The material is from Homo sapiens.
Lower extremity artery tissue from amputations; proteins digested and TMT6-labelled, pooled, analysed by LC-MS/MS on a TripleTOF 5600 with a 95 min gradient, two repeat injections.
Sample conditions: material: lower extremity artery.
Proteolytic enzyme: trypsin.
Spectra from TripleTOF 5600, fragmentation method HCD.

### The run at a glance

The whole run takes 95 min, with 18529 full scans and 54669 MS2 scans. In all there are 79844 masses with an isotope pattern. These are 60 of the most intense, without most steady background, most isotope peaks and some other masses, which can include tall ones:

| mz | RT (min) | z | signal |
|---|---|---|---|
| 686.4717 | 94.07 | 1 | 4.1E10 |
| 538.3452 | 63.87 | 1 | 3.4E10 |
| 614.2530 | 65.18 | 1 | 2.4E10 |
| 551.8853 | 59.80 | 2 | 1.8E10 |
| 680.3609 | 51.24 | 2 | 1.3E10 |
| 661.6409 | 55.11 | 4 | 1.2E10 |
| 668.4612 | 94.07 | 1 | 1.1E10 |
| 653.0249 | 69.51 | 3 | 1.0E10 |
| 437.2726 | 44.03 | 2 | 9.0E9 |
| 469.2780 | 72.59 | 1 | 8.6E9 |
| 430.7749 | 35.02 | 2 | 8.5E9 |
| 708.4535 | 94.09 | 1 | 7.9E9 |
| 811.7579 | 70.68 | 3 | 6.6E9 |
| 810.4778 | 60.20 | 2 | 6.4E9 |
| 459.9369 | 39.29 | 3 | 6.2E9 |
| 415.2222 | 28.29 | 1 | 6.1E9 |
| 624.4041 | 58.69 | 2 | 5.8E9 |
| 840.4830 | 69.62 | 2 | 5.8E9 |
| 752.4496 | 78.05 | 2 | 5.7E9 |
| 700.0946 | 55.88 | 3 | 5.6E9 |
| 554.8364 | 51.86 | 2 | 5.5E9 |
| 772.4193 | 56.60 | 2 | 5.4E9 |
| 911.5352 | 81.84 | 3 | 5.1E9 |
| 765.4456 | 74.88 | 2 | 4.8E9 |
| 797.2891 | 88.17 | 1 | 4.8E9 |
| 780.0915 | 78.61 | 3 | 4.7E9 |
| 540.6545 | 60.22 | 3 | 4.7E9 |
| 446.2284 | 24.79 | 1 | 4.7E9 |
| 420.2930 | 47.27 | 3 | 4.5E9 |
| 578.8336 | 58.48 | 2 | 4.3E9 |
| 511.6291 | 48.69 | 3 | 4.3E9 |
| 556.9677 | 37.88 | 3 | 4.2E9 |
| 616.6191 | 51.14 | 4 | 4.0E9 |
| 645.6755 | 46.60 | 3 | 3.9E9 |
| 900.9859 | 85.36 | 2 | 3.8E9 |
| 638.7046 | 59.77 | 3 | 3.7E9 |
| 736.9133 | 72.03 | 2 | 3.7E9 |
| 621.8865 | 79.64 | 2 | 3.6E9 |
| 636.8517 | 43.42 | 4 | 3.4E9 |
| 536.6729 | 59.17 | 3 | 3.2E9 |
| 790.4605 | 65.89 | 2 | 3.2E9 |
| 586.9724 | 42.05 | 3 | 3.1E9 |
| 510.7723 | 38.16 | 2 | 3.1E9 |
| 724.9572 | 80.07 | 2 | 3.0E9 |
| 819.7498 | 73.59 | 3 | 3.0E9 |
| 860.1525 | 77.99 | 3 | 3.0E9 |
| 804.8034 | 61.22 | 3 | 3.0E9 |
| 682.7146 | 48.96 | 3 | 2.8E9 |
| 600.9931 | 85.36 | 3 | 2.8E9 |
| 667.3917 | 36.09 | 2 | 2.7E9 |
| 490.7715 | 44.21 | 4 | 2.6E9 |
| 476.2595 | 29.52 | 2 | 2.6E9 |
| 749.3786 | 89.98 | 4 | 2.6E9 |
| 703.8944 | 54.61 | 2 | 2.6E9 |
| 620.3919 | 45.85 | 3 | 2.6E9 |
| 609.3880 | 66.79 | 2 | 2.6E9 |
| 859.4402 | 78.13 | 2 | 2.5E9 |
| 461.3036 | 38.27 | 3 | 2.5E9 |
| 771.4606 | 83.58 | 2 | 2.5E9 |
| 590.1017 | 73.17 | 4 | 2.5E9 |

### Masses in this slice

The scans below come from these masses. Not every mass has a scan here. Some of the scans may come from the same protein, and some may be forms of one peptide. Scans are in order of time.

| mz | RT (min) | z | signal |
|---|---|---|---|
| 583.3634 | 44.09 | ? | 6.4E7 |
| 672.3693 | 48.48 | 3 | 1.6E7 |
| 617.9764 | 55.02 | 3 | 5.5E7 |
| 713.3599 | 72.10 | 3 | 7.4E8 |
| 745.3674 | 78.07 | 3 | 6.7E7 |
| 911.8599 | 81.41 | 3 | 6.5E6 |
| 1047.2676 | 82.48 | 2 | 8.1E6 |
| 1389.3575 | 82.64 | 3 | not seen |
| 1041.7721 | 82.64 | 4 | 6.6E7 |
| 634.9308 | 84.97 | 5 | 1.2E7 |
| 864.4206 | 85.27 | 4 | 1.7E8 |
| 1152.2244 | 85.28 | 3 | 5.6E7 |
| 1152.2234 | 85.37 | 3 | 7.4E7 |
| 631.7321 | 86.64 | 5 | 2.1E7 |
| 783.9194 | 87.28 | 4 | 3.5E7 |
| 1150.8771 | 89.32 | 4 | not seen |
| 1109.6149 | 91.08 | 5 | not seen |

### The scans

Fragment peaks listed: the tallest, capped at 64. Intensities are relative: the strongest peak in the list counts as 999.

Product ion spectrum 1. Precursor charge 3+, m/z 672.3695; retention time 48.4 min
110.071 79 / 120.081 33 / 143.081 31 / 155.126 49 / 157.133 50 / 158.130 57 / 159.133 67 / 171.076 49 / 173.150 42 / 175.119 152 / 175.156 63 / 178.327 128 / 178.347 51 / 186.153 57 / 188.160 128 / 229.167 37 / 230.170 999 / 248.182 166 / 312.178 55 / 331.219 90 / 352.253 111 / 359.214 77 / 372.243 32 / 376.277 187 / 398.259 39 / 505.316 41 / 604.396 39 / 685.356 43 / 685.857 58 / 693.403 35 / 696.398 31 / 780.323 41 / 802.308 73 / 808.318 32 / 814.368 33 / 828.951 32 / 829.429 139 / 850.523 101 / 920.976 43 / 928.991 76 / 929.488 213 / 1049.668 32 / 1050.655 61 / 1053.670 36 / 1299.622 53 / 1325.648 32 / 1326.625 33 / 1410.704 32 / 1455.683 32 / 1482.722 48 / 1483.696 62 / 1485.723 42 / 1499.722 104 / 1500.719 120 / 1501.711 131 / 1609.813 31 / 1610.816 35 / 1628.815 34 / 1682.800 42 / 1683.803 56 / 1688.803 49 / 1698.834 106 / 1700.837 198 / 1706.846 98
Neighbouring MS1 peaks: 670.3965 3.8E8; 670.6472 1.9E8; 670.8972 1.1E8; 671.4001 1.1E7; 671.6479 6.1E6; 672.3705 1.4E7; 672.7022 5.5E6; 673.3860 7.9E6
Ranking: unidentified

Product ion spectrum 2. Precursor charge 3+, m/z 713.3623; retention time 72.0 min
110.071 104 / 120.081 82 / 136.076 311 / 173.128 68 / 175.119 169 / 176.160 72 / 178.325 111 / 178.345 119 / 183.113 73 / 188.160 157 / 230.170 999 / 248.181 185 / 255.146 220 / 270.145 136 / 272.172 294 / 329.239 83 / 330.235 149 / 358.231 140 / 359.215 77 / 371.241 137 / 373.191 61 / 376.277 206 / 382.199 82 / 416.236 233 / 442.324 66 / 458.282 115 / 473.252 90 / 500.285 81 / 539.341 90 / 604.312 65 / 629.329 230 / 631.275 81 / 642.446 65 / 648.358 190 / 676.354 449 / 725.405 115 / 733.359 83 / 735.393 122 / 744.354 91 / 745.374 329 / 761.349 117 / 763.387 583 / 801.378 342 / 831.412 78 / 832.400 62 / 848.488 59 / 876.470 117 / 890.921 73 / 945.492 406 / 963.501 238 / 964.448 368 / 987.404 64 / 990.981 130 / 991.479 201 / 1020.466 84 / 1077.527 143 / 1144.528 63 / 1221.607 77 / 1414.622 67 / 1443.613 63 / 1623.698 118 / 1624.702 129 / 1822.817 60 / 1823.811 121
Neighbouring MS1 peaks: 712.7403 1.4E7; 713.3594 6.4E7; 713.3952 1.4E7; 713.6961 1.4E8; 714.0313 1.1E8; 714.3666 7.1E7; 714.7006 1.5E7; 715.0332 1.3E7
Ranking: {"(+229.16)-QNC(+57.02)ELFEQLGEYK(+229.16) with a sodium ion in place of a proton (+21.982 Da); the site is not settled": "30%", "another sequence or form": "70%"}
From: Albumin (ALB, P02768), if the peptide is right
Identified fragments:
110.071 104 (none) / 120.081 82 (imm(F)) / 136.076 311 (imm(Y)) / 173.128 68 (none) / 175.119 169 (none) / 176.160 72 (none) / 178.325 111 (none) / 178.345 119 (none) / 183.113 73 (none) / 188.160 157 (none) / 230.170 999 (whole tag) / 248.181 185 (none) / 255.146 220 (none) / 270.145 136 (none) / 272.172 294 (none) / 329.239 83 (none) / 330.235 149 (a1) / 358.231 140 (b1) / 359.215 77 (none) / 371.241 137 (none) / 373.191 61 (none) / 376.277 206 (y1) / 382.199 82 (none) / 416.236 233 (none) / 442.324 66 (none) / 458.282 115 (none) / 473.252 90 (none) / 500.285 81 (none) / 539.341 90 (y2) / 604.312 65 (a3) / 629.329 230 (none) / 631.275 81 (none) / 642.446 65 (none) / 648.358 190 (none) / 676.354 449 (none) / 725.405 115 (y4) / 733.359 83 (none) / 735.393 122 (none) / 744.354 91 (none) / 745.374 329 (y10-NH3 2+) / 761.349 117 (b4) / 763.387 583 (none) / 801.378 342 (none) / 831.412 78 (none) / 832.400 62 (none) / 848.488 59 (none) / 876.470 117 (none) / 890.921 73 (y12 2+) / 945.492 406 (none) / 963.501 238 (none) / 964.448 368 (none) / 987.404 64 (none) / 990.981 130 (none) / 991.479 201 (none) / 1020.466 84 (none) / 1077.527 143 (none) / 1144.528 63 (none) / 1221.607 77 (none) / 1414.622 67 (none) / 1443.613 63 (none) / 1623.698 118 (none) / 1624.702 129 (none) / 1822.817 60 (none) / 1823.811 121 (none)

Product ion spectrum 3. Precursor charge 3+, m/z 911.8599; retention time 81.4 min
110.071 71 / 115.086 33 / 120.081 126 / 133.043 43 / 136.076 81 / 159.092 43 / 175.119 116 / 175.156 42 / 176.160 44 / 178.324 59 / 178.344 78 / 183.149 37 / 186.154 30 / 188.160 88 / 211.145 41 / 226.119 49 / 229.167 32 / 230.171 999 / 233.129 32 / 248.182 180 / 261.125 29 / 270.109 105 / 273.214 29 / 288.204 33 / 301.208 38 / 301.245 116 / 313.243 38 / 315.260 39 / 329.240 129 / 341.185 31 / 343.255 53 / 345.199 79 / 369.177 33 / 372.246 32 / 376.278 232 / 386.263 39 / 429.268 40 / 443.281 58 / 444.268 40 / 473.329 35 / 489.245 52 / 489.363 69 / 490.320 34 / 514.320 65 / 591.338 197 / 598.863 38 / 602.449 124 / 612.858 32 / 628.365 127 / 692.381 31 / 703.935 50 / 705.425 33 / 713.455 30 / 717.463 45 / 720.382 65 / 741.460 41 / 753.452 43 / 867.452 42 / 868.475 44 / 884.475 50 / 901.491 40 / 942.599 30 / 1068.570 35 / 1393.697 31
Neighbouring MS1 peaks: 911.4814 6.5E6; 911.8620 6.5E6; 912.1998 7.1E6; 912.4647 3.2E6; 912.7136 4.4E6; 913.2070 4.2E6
Ranking: {"(+229.16)-VFDEFK(+229.16)PLVEEPQN(+0.98)LIK(+229.16)": "98%"}
From: Albumin (ALB, P02768)
Identified fragments:
110.071 71 (none) / 115.086 33 (none) / 120.081 126 (imm(F)) / 133.043 43 (none) / 136.076 81 (none) / 159.092 43 (none) / 175.119 116 (none) / 175.156 42 (none) / 176.160 44 (none) / 178.324 59 (none) / 178.344 78 (none) / 183.149 37 (none) / 186.154 30 (none) / 188.160 88 (none) / 211.145 41 (none) / 226.119 49 (none) / 229.167 32 (none) / 230.171 999 (whole tag) / 233.129 32 (none) / 248.182 180 (none) / 261.125 29 (none) / 270.109 105 (none) / 273.214 29 (none) / 288.204 33 (none) / 301.208 38 (none) / 301.245 116 (a1) / 313.243 38 (none) / 315.260 39 (none) / 329.240 129 (b1) / 341.185 31 (none) / 343.255 53 (none) / 345.199 79 (none) / 369.177 33 (none) / 372.246 32 (none) / 376.278 232 (y1) / 386.263 39 (none) / 429.268 40 (none) / 443.281 58 (none) / 444.268 40 (none) / 473.329 35 (none) / 489.245 52 (none) / 489.363 69 (y2) / 490.320 34 (none) / 514.320 65 (none) / 591.338 197 (b3) / 598.863 38 (none) / 602.449 124 (y3) / 612.858 32 (b6 2+) / 628.365 127 (none) / 692.381 31 (none) / 703.935 50 (none) / 705.425 33 (none) / 713.455 30 (none) / 717.463 45 (none) / 720.382 65 (b4) / 741.460 41 (none) / 753.452 43 (none) / 867.452 42 (b5) / 868.475 44 (none) / 884.475 50 (none) / 901.491 40 (none) / 942.599 30 (y6) / 1068.570 35 (none) / 1393.697 31 (none)

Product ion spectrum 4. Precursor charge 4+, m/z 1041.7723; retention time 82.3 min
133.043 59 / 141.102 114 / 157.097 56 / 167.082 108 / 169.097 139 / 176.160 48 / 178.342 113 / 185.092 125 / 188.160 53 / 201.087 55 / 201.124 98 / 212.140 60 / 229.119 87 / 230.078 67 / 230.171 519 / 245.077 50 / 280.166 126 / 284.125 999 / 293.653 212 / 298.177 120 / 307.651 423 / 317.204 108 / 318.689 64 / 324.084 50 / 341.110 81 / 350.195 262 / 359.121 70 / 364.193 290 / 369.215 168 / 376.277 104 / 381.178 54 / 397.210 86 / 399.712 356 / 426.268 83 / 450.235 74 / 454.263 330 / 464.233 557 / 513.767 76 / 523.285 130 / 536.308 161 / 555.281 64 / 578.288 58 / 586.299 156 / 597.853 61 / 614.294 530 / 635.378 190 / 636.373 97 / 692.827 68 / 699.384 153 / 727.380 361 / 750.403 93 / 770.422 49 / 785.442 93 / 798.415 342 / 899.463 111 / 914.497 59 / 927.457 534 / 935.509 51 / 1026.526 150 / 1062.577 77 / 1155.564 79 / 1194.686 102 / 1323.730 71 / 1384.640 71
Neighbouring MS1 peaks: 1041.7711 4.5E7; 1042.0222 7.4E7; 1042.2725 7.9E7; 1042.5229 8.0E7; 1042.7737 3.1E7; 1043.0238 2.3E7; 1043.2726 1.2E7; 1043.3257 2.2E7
Ranking: {"(+229.16)-SHC(+57.02)IAEVENDEMPADLPSLAADFVESK(+229.16)DVC(+57.02)K(+229.16)": "99%"}
From: Albumin (ALB, P02768)
Identified fragments:
133.043 59 (imm(C(cam))) / 141.102 114 (int PA-CO) / 157.097 56 (int PS-CO) / 167.082 108 (int PS-H2O) / 169.097 139 (int PA) / 176.160 48 (none) / 178.342 113 (none) / 185.092 125 (int PS) / 188.160 53 (none) / 201.087 55 (int AE) / 201.124 98 (int SL) / 212.140 60 (none) / 229.119 87 (int EV) / 230.078 67 (int ND) / 230.171 519 (whole tag) / 245.077 50 (int DE) / 280.166 126 (int LPS-H2O) / 284.125 999 (int PAD) / 293.653 212 (none) / 298.177 120 (int LPS) / 307.651 423 (b3 2+) / 317.204 108 (b1) / 318.689 64 (none) / 324.084 50 (none) / 341.110 81 (int END-H2O) / 350.195 262 (none) / 359.121 70 (int END) / 364.193 290 (b4 2+) / 369.215 168 (int PSLA) / 376.277 104 (y1) / 381.178 54 (none) / 397.210 86 (int PADL) / 399.712 356 (b5 2+) / 426.268 83 (a2) / 450.235 74 (none) / 454.263 330 (b2) / 464.233 557 (b6 2+) / 513.767 76 (b7 2+) / 523.285 130 (none) / 536.308 161 (y2) / 555.281 64 (int PSLAAD) / 578.288 58 (b8 2+) / 586.299 156 (a3) / 597.853 61 (y6 2+) / 614.294 530 (b3) / 635.378 190 (y3) / 636.373 97 (none) / 692.827 68 (b10 2+) / 699.384 153 (a4) / 727.380 361 (b4) / 750.403 93 (y4) / 770.422 49 (a5) / 785.442 93 (y9 2+) / 798.415 342 (b5) / 899.463 111 (a6) / 914.497 59 (none) / 927.457 534 (b6) / 935.509 51 (none) / 1026.526 150 (b7) / 1062.577 77 (y15 2+) / 1155.564 79 (b8) / 1194.686 102 (y6) / 1323.730 71 (y7) / 1384.640 71 (b10)

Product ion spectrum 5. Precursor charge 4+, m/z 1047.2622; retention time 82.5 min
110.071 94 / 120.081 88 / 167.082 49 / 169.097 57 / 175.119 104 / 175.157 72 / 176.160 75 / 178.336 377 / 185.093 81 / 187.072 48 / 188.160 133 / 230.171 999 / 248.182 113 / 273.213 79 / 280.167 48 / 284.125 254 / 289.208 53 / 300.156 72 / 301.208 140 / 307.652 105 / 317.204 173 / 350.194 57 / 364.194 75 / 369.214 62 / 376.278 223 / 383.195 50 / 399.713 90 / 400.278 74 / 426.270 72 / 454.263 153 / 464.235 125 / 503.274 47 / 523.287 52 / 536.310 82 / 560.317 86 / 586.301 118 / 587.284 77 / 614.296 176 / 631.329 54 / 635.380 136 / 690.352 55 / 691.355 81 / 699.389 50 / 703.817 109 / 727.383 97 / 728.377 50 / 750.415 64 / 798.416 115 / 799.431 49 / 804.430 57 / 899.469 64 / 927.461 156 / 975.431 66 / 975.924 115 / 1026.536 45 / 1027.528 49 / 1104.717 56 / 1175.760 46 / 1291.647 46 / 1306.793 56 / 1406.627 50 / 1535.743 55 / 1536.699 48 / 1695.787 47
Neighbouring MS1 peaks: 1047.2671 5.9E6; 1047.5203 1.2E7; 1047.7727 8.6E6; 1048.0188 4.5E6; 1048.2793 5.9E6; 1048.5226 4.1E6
Ranking: {"(+229.16)-SHC(+57.02)IAEVENDEMPADLPSLAADFVESK(+229.16)DVC(+57.02)K(+229.16) + a sodium ion in place of a proton (+21.982 Da) (site open)": "40%", "another sequence or form": "60%"}
From: Albumin (ALB, P02768), if the peptide is right
Identified fragments:
110.071 94 (imm(H)) / 120.081 88 (imm(F)) / 167.082 49 (none) / 169.097 57 (none) / 175.119 104 (none) / 175.157 72 (none) / 176.160 75 (none) / 178.336 377 (none) / 185.093 81 (none) / 187.072 48 (none) / 188.160 133 (none) / 230.171 999 (whole tag) / 248.182 113 (none) / 273.213 79 (none) / 280.167 48 (none) / 284.125 254 (int PAD) / 289.208 53 (a1) / 300.156 72 (int AEV) / 301.208 140 (none) / 307.652 105 (b3 2+) / 317.204 173 (b1) / 350.194 57 (none) / 364.194 75 (b4 2+) / 369.214 62 (int PSLA) / 376.278 223 (y1) / 383.195 50 (none) / 399.713 90 (b5 2+) / 400.278 74 (none) / 426.270 72 (a2) / 454.263 153 (b2) / 464.235 125 (b6 2+) / 503.274 47 (none) / 523.287 52 (none) / 536.310 82 (y2) / 560.317 86 (none) / 586.301 118 (a3) / 587.284 77 (none) / 614.296 176 (b3) / 631.329 54 (none) / 635.380 136 (y3) / 690.352 55 (none) / 691.355 81 (none) / 699.389 50 (a4) / 703.817 109 (b10 2+) / 727.383 97 (b4) / 728.377 50 (none) / 750.415 64 (none) / 798.416 115 (b5) / 799.431 49 (none) / 804.430 57 (none) / 899.469 64 (a6) / 927.461 156 (b6) / 975.431 66 (none) / 975.924 115 (none) / 1026.536 45 (b7) / 1027.528 49 (none) / 1104.717 56 (none) / 1175.760 46 (none) / 1291.647 46 (none) / 1306.793 56 (none) / 1406.627 50 (b10) / 1535.743 55 (none) / 1536.699 48 (none) / 1695.787 47 (none)

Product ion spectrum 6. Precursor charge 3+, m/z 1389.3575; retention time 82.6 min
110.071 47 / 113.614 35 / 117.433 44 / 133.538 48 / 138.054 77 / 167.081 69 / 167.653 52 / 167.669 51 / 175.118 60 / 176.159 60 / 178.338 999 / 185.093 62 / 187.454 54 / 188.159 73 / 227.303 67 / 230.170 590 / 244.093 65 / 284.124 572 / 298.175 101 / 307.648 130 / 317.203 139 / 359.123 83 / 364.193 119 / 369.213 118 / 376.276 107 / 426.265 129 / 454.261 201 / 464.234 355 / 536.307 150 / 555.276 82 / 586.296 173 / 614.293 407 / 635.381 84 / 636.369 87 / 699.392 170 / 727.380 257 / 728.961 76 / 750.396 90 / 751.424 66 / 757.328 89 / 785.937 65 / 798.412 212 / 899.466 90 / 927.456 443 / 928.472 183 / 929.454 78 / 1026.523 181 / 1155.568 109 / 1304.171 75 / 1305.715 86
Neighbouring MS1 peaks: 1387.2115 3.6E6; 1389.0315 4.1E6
Ranking: {"(+229.16)-SHC(+57.02)IAEVENDEMPADLPSLAADFVESK(+229.16)DVC(+57.02)K(+229.16) picked at isotope +2": "55%", "(+229.16)-SHC(+57.02)IAEVEN(+0.98)DEMPADLPSLAADFVESK(+229.16)DVC(+57.02)K(+229.16) picked at isotope +1": "35%"}
From: Albumin (ALB, P02768)
Identified fragments for the leading candidate:
110.071 47 (imm(H)) / 113.614 35 (none) / 117.433 44 (none) / 133.538 48 (none) / 138.054 77 (none) / 167.081 69 (int PS-H2O) / 167.653 52 (none) / 167.669 51 (none) / 175.118 60 (none) / 176.159 60 (none) / 178.338 999 (none) / 185.093 62 (int PS) / 187.454 54 (none) / 188.159 73 (none) / 227.303 67 (none) / 230.170 590 (whole tag) / 244.093 65 (int EN) / 284.124 572 (int PAD) / 298.175 101 (int LPS) / 307.648 130 (b3 2+) / 317.203 139 (b1) / 359.123 83 (int END) / 364.193 119 (b4 2+) / 369.213 118 (int PSLA) / 376.276 107 (y1) / 426.265 129 (a2) / 454.261 201 (b2) / 464.234 355 (b6 2+) / 536.307 150 (y2) / 555.276 82 (int PSLAAD) / 586.296 173 (a3) / 614.293 407 (b3) / 635.381 84 (y3) / 636.369 87 (none) / 699.392 170 (none) / 727.380 257 (b4) / 728.961 76 (none) / 750.396 90 (y4) / 751.424 66 (none) / 757.328 89 (none) / 785.937 65 (none) / 798.412 212 (b5) / 899.466 90 (a6) / 927.456 443 (b6) / 928.472 183 (none) / 929.454 78 (none) / 1026.523 181 (b7) / 1155.568 109 (b8) / 1304.171 75 (none) / 1305.715 86 (y7-H2O)

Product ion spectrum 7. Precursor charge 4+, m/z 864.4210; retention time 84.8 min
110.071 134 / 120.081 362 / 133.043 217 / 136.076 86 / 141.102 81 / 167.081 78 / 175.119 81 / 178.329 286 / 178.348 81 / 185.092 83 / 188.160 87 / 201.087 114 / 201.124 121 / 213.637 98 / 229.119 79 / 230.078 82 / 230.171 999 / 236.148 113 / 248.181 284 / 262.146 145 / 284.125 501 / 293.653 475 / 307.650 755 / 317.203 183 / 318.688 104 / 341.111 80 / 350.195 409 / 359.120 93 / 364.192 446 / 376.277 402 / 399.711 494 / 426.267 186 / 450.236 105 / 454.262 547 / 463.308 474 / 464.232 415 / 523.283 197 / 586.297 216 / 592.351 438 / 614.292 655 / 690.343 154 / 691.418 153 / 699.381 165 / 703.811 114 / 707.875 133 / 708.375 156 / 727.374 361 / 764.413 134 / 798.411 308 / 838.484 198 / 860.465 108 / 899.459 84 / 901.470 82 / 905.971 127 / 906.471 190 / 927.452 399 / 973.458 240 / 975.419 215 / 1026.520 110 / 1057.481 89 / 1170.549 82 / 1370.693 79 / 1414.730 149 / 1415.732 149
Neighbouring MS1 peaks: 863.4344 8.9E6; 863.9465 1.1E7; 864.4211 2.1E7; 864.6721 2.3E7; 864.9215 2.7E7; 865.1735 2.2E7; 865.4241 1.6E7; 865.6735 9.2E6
Against scan 4, this peptide measures about 709.41 Da lighter. The peaks in common include scan 4's b4, b4 2+, b5, b5 2+, b6, b6 2+, b7 and y1. Moved by the same mass, divided by the ion's charge: scan 4's y15 2+ to 707.875 (y11 2+ here).
Ranking: {"(+229.16)-SHC(+57.02)IAEVENDEMPADLPSLAADFVESK(+229.16) with a sodium ion in place of a proton (+21.982 Da) (unlocalised)": "90%"}
From: Albumin (ALB, P02768)
Identified fragments:
110.071 134 (imm(H)) / 120.081 362 (imm(F)) / 133.043 217 (imm(C(cam))) / 136.076 86 (none) / 141.102 81 (none) / 167.081 78 (int PS-H2O) / 175.119 81 (none) / 178.329 286 (none) / 178.348 81 (none) / 185.092 83 (int PS) / 188.160 87 (none) / 201.087 114 (int AE) / 201.124 121 (int SL) / 213.637 98 (none) / 229.119 79 (int EV) / 230.078 82 (int ND) / 230.171 999 (whole tag) / 236.148 113 (none) / 248.181 284 (none) / 262.146 145 (none) / 284.125 501 (int PAD) / 293.653 475 (none) / 307.650 755 (b3 2+) / 317.203 183 (b1) / 318.688 104 (none) / 341.111 80 (int END-H2O) / 350.195 409 (none) / 359.120 93 (int END) / 364.192 446 (b4 2+) / 376.277 402 (y1) / 399.711 494 (b5 2+) / 426.267 186 (a2) / 450.236 105 (none) / 454.262 547 (b2) / 463.308 474 (y2) / 464.232 415 (b6 2+) / 523.283 197 (none) / 586.297 216 (a3) / 592.351 438 (y3) / 614.292 655 (b3) / 690.343 154 (none) / 691.418 153 (y4) / 699.381 165 (a4) / 703.811 114 (none) / 707.875 133 (y11 2+) / 708.375 156 (y11 2+ M+1) / 727.374 361 (b4) / 764.413 134 (y12 2+) / 798.411 308 (b5) / 838.484 198 (y5) / 860.465 108 (none) / 899.459 84 (a6) / 901.470 82 (none) / 905.971 127 (y15 2+) / 906.471 190 (y15 2+ M+1) / 927.452 399 (b6) / 973.458 240 (none) / 975.419 215 (none) / 1026.520 110 (b7) / 1057.481 89 (none) / 1170.549 82 (none) / 1370.693 79 (none) / 1414.730 149 (y11) / 1415.732 149 (y11 M+1)

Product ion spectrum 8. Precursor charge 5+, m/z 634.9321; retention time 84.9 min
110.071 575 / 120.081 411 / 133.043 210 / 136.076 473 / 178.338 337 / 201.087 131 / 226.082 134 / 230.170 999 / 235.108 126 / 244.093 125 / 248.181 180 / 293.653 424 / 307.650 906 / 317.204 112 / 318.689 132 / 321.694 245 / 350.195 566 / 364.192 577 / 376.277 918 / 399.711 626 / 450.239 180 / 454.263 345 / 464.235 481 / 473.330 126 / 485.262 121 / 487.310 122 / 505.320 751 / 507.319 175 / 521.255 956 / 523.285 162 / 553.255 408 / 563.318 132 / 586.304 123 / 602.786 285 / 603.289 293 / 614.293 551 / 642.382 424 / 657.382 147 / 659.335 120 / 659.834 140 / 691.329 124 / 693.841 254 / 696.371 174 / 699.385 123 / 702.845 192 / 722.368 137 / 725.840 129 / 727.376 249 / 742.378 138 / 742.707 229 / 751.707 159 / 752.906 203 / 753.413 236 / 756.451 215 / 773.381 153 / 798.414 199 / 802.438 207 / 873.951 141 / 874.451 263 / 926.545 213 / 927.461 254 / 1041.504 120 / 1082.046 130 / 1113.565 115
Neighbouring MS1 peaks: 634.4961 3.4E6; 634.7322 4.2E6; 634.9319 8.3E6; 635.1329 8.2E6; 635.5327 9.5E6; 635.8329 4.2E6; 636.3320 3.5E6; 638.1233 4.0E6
Ranking: not identified

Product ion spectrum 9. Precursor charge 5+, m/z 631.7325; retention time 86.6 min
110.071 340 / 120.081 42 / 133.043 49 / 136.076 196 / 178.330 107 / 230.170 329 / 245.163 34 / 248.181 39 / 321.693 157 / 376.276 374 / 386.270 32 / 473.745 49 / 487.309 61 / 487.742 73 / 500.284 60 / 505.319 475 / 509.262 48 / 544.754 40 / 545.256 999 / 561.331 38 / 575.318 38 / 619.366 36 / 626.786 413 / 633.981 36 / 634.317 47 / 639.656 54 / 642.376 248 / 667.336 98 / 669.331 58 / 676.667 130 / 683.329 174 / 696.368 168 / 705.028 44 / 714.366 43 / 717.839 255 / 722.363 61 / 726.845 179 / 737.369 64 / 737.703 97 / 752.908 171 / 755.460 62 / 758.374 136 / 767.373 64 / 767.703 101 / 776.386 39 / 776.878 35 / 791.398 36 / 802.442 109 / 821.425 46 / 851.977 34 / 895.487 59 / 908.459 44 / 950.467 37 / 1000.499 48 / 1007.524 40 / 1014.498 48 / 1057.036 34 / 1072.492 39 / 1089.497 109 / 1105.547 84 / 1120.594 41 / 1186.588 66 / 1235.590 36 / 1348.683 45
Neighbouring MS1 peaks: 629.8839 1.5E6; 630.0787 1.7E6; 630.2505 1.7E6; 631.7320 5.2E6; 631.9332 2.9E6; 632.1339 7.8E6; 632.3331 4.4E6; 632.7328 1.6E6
Ranking: unidentified

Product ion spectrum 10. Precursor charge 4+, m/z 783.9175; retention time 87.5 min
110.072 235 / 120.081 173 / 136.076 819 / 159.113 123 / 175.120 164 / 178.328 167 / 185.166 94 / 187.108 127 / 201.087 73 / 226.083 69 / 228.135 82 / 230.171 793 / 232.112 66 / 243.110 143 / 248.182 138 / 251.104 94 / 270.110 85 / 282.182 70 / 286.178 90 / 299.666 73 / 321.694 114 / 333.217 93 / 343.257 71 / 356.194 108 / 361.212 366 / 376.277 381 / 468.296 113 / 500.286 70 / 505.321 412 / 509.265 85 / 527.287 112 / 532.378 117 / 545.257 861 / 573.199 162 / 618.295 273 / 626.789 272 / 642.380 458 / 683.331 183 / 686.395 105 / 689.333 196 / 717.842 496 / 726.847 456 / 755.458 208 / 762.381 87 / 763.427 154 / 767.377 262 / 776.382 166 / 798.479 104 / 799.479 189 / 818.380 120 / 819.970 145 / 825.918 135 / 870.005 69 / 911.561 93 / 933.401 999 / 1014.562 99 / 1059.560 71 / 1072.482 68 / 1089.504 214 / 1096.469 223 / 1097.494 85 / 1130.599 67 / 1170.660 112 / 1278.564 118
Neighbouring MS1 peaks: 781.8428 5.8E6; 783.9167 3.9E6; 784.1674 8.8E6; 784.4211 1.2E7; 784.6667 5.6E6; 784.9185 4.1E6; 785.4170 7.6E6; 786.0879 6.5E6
Ranking: {"(+229.16)-RMPC(+57.02)AEDYLSVVLNQLC(+57.02)VLHEK(+229.16)": "99%"}
From: Albumin (ALB, P02768)
Identified fragments:
110.072 235 (imm(H)) / 120.081 173 (none) / 136.076 819 (imm(Y)) / 159.113 123 (int SV-CO) / 175.120 164 (none) / 178.328 167 (none) / 185.166 94 (none) / 187.108 127 (int SV) / 201.087 73 (int AE) / 226.083 69 (none) / 228.135 82 (int LN) / 230.171 793 (whole tag) / 232.112 66 (none) / 243.110 143 (int NQ) / 248.182 138 (none) / 251.104 94 (none) / 270.110 85 (none) / 282.182 70 (none) / 286.178 90 (int SVV) / 299.666 73 (none) / 321.694 114 (y3 2+) / 333.217 93 (none) / 343.257 71 (none) / 356.194 108 (int LNQ) / 361.212 366 (none) / 376.277 381 (y1) / 468.296 113 (none) / 500.286 70 (b2-NH3) / 505.321 412 (y2) / 509.265 85 (none) / 527.287 112 (none) / 532.378 117 (none) / 545.257 861 (b7 2+) / 573.199 162 (int PC(+57.02)AED) / 618.295 273 (none) / 626.789 272 (b8 2+) / 642.380 458 (y3) / 683.331 183 (b9 2+) / 686.395 105 (none) / 689.333 196 (none) / 717.842 496 (b10-H2O 2+) / 726.847 456 (b10 2+) / 755.458 208 (y4) / 762.381 87 (none) / 763.427 154 (none) / 767.377 262 (b11-H2O 2+) / 776.382 166 (b11 2+) / 798.479 104 (none) / 799.479 189 (none) / 818.380 120 (none) / 819.970 145 (none) / 825.918 135 (b12 2+) / 870.005 69 (none) / 911.561 93 (none) / 933.401 999 (none) / 1014.562 99 (y6) / 1059.560 71 (none) / 1072.482 68 (b7-NH3) / 1089.504 214 (b7) / 1096.469 223 (none) / 1097.494 85 (none) / 1130.599 67 (none) / 1170.660 112 (none) / 1278.564 118 (none)

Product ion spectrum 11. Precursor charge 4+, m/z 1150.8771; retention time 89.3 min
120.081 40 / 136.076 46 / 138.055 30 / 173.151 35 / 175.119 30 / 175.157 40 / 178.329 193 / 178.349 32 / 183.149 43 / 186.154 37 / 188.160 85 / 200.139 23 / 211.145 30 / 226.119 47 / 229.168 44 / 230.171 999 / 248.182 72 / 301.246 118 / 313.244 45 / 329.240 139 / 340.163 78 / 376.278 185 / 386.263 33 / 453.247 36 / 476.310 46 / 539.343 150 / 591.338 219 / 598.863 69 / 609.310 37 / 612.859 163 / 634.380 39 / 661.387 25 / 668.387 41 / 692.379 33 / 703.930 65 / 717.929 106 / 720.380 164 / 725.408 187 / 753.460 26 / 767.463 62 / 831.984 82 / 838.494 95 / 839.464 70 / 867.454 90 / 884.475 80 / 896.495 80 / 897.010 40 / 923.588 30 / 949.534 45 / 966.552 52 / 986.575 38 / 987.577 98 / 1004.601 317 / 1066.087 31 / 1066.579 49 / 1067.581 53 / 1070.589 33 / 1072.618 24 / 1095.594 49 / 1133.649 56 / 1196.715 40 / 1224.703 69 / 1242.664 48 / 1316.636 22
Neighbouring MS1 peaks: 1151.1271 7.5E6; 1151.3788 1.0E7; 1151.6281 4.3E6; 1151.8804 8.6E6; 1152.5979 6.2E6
Compared with scan 3, this peptide measures about 1866.92 Da heavier. Recurring here: that scan's b1, b3, b4, b5, b6 2+ and y1.
Ranking: {"(+229.16)-VFDEFK(+229.16)PLVEEPQNLIK(+229.16)QNC(+57.02)ELFEQLGEYK(+229.16)": "99%"}
From: Albumin (ALB, P02768)
Identified fragments:
120.081 40 (imm(F)) / 136.076 46 (imm(Y)) / 138.055 30 (none) / 173.151 35 (none) / 175.119 30 (none) / 175.157 40 (none) / 178.329 193 (none) / 178.349 32 (none) / 183.149 43 (int PL-CO) / 186.154 37 (none) / 188.160 85 (none) / 200.139 23 (none) / 211.145 30 (int PL) / 226.119 47 (int PQ) / 229.168 44 (none) / 230.171 999 (whole tag) / 248.182 72 (none) / 301.246 118 (a1) / 313.244 45 (none) / 329.240 139 (b1) / 340.163 78 (int PQN) / 376.278 185 (y1) / 386.263 33 (none) / 453.247 36 (int PQNL) / 476.310 46 (b2) / 539.343 150 (y2) / 591.338 219 (b3) / 598.863 69 (none) / 609.310 37 (none) / 612.859 163 (b6 2+) / 634.380 39 (int EFK(+229.16)) / 661.387 25 (b7 2+) / 668.387 41 (y3) / 692.379 33 (none) / 703.930 65 (none) / 717.929 106 (b8 2+) / 720.380 164 (b4) / 725.408 187 (y4) / 753.460 26 (none) / 767.463 62 (b9 2+) / 831.984 82 (b10 2+) / 838.494 95 (y5) / 839.464 70 (none) / 867.454 90 (b5) / 884.475 80 (none) / 896.495 80 (none) / 897.010 40 (none) / 923.588 30 (int PQNLIK(+229.16)) / 949.534 45 (y6-NH3) / 966.552 52 (y6) / 986.575 38 (none) / 987.577 98 (none) / 1004.601 317 (none) / 1066.087 31 (b14 2+) / 1066.579 49 (none) / 1067.581 53 (none) / 1070.589 33 (none) / 1072.618 24 (none) / 1095.594 49 (y7) / 1133.649 56 (none) / 1196.715 40 (a6) / 1224.703 69 (b6) / 1242.664 48 (y8) / 1316.636 22 (none)

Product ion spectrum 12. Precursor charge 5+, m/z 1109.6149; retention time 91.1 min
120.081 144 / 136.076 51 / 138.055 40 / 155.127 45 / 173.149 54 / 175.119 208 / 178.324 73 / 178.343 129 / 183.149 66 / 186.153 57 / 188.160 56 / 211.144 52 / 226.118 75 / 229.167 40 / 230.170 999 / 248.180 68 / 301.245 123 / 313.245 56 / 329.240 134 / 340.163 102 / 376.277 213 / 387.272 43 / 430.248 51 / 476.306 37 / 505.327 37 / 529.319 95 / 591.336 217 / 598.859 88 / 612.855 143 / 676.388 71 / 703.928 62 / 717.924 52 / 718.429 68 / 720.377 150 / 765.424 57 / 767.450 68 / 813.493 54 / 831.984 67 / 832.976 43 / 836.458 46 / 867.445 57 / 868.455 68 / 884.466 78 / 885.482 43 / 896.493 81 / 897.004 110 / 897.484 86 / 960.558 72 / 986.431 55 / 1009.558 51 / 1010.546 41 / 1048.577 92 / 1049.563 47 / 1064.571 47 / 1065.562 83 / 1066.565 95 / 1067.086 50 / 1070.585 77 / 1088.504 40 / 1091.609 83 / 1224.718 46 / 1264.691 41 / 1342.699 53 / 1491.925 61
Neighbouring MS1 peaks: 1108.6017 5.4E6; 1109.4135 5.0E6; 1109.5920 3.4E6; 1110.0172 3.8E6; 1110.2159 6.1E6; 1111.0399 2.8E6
Ranking: {"(+229.16)-VFDEFK(+229.16)PLVEEPQNLIK(+229.16)QNC(+57.02)ELFEQLGEYK(+229.16)FQNALLVR picked at isotope +2": "60%", "(+229.16)-VFDEFK(+229.16)PLVEEPQN(+0.98)LIK(+229.16)QNC(+57.02)ELFEQLGEYK(+229.16)FQNALLVR picked at isotope +1": "15%", "(+229.16)-VFDEFK(+229.16)PLVEEPQ(+0.98)NLIK(+229.16)QNC(+57.02)ELFEQLGEYK(+229.16)FQNALLVR picked at isotope +1": "5%", "another sequence or form": "20%"}
From: Albumin (ALB, P02768)
Identified fragments for the leading candidate:
120.081 144 (imm(F)) / 136.076 51 (imm(Y)) / 138.055 40 (none) / 155.127 45 (none) / 173.149 54 (none) / 175.119 208 (y1) / 178.324 73 (none) / 178.343 129 (none) / 183.149 66 (none) / 186.153 57 (none) / 188.160 56 (none) / 211.144 52 (none) / 226.118 75 (none) / 229.167 40 (none) / 230.170 999 (whole tag) / 248.180 68 (none) / 301.245 123 (a1) / 313.245 56 (none) / 329.240 134 (b1) / 340.163 102 (int PQN) / 376.277 213 (none) / 387.272 43 (y3) / 430.248 51 (none) / 476.306 37 (b2) / 505.327 37 (none) / 529.319 95 (none) / 591.336 217 (b3) / 598.859 88 (none) / 612.855 143 (b6 2+) / 676.388 71 (none) / 703.928 62 (none) / 717.924 52 (b8 2+) / 718.429 68 (b8 2+ M+1) / 720.377 150 (b4) / 765.424 57 (none) / 767.450 68 (b9 2+) / 813.493 54 (y7) / 831.984 67 (b10 2+) / 832.976 43 (none) / 836.458 46 (none) / 867.445 57 (b5) / 868.455 68 (b5 M+1) / 884.466 78 (none) / 885.482 43 (none) / 896.493 81 (b11 2+) / 897.004 110 (none) / 897.484 86 (none) / 960.558 72 (y8) / 986.431 55 (none) / 1009.558 51 (none) / 1010.546 41 (y15-NH3 2+) / 1048.577 92 (none) / 1049.563 47 (none) / 1064.571 47 (none) / 1065.562 83 (none) / 1066.565 95 (none) / 1067.086 50 (none) / 1070.585 77 (none) / 1088.504 40 (none) / 1091.609 83 (none) / 1224.718 46 (b6) / 1264.691 41 (none) / 1342.699 53 (none) / 1491.925 61 (none)

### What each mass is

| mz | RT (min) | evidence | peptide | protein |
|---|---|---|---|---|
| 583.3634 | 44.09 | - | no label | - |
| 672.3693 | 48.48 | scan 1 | no label | - |
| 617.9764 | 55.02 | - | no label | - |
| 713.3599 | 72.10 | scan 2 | (+229.16)-QNC(+57.02)ELFEQLGEYK(+229.16), carrying a sodium ion in place of a proton (+21.982 Da) at an undetermined site (only a guess) | ALB, if the peptide is right |
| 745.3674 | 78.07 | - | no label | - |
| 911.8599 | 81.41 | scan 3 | (+229.16)-VFDEFK(+229.16)PLVEEPQN(+0.98)LIK(+229.16) | ALB |
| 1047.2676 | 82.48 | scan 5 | (+229.16)-SHC(+57.02)IAEVENDEMPADLPSLAADFVESK(+229.16)DVC(+57.02)K(+229.16) + a sodium ion in place of a proton (+21.982 Da) (site open) (only a guess) | ALB, if the peptide is right |
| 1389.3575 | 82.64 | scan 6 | (+229.16)-SHC(+57.02)IAEVENDEMPADLPSLAADFVESK(+229.16)DVC(+57.02)K(+229.16) picked at isotope +2 (uncertain) | ALB |
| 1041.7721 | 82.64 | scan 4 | (+229.16)-SHC(+57.02)IAEVENDEMPADLPSLAADFVESK(+229.16)DVC(+57.02)K(+229.16) | ALB |
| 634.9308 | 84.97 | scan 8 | no label | - |
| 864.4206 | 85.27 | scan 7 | (+229.16)-SHC(+57.02)IAEVENDEMPADLPSLAADFVESK(+229.16) with a sodium ion in place of a proton (+21.982 Da); the site is not settled | ALB |
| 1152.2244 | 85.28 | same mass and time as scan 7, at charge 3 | (+229.16)-SHC(+57.02)IAEVENDEMPADLPSLAADFVESK(+229.16) with a sodium ion in place of a proton (+21.982 Da) (unlocalised) | ALB |
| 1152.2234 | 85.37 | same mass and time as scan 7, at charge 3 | (+229.16)-SHC(+57.02)IAEVENDEMPADLPSLAADFVESK(+229.16) with a sodium ion in place of a proton (+21.982 Da); the site is not settled | ALB |
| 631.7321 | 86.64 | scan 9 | no label | - |
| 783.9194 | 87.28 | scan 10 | (+229.16)-RMPC(+57.02)AEDYLSVVLNQLC(+57.02)VLHEK(+229.16) | ALB |
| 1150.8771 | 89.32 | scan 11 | (+229.16)-VFDEFK(+229.16)PLVEEPQNLIK(+229.16)QNC(+57.02)ELFEQLGEYK(+229.16) | ALB |
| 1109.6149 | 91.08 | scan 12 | (+229.16)-VFDEFK(+229.16)PLVEEPQNLIK(+229.16)QNC(+57.02)ELFEQLGEYK(+229.16)FQNALLVR picked at isotope +2 (uncertain) | ALB |

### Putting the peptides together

- Scans 3, 4, 6, 7, 10, 11 and 12: 6 peptides of Albumin (ALB, P02768). These scans cover residues 311-341, 397-434 and 469-490 of its 609 residues. Scans 2 and 5 may belong here too.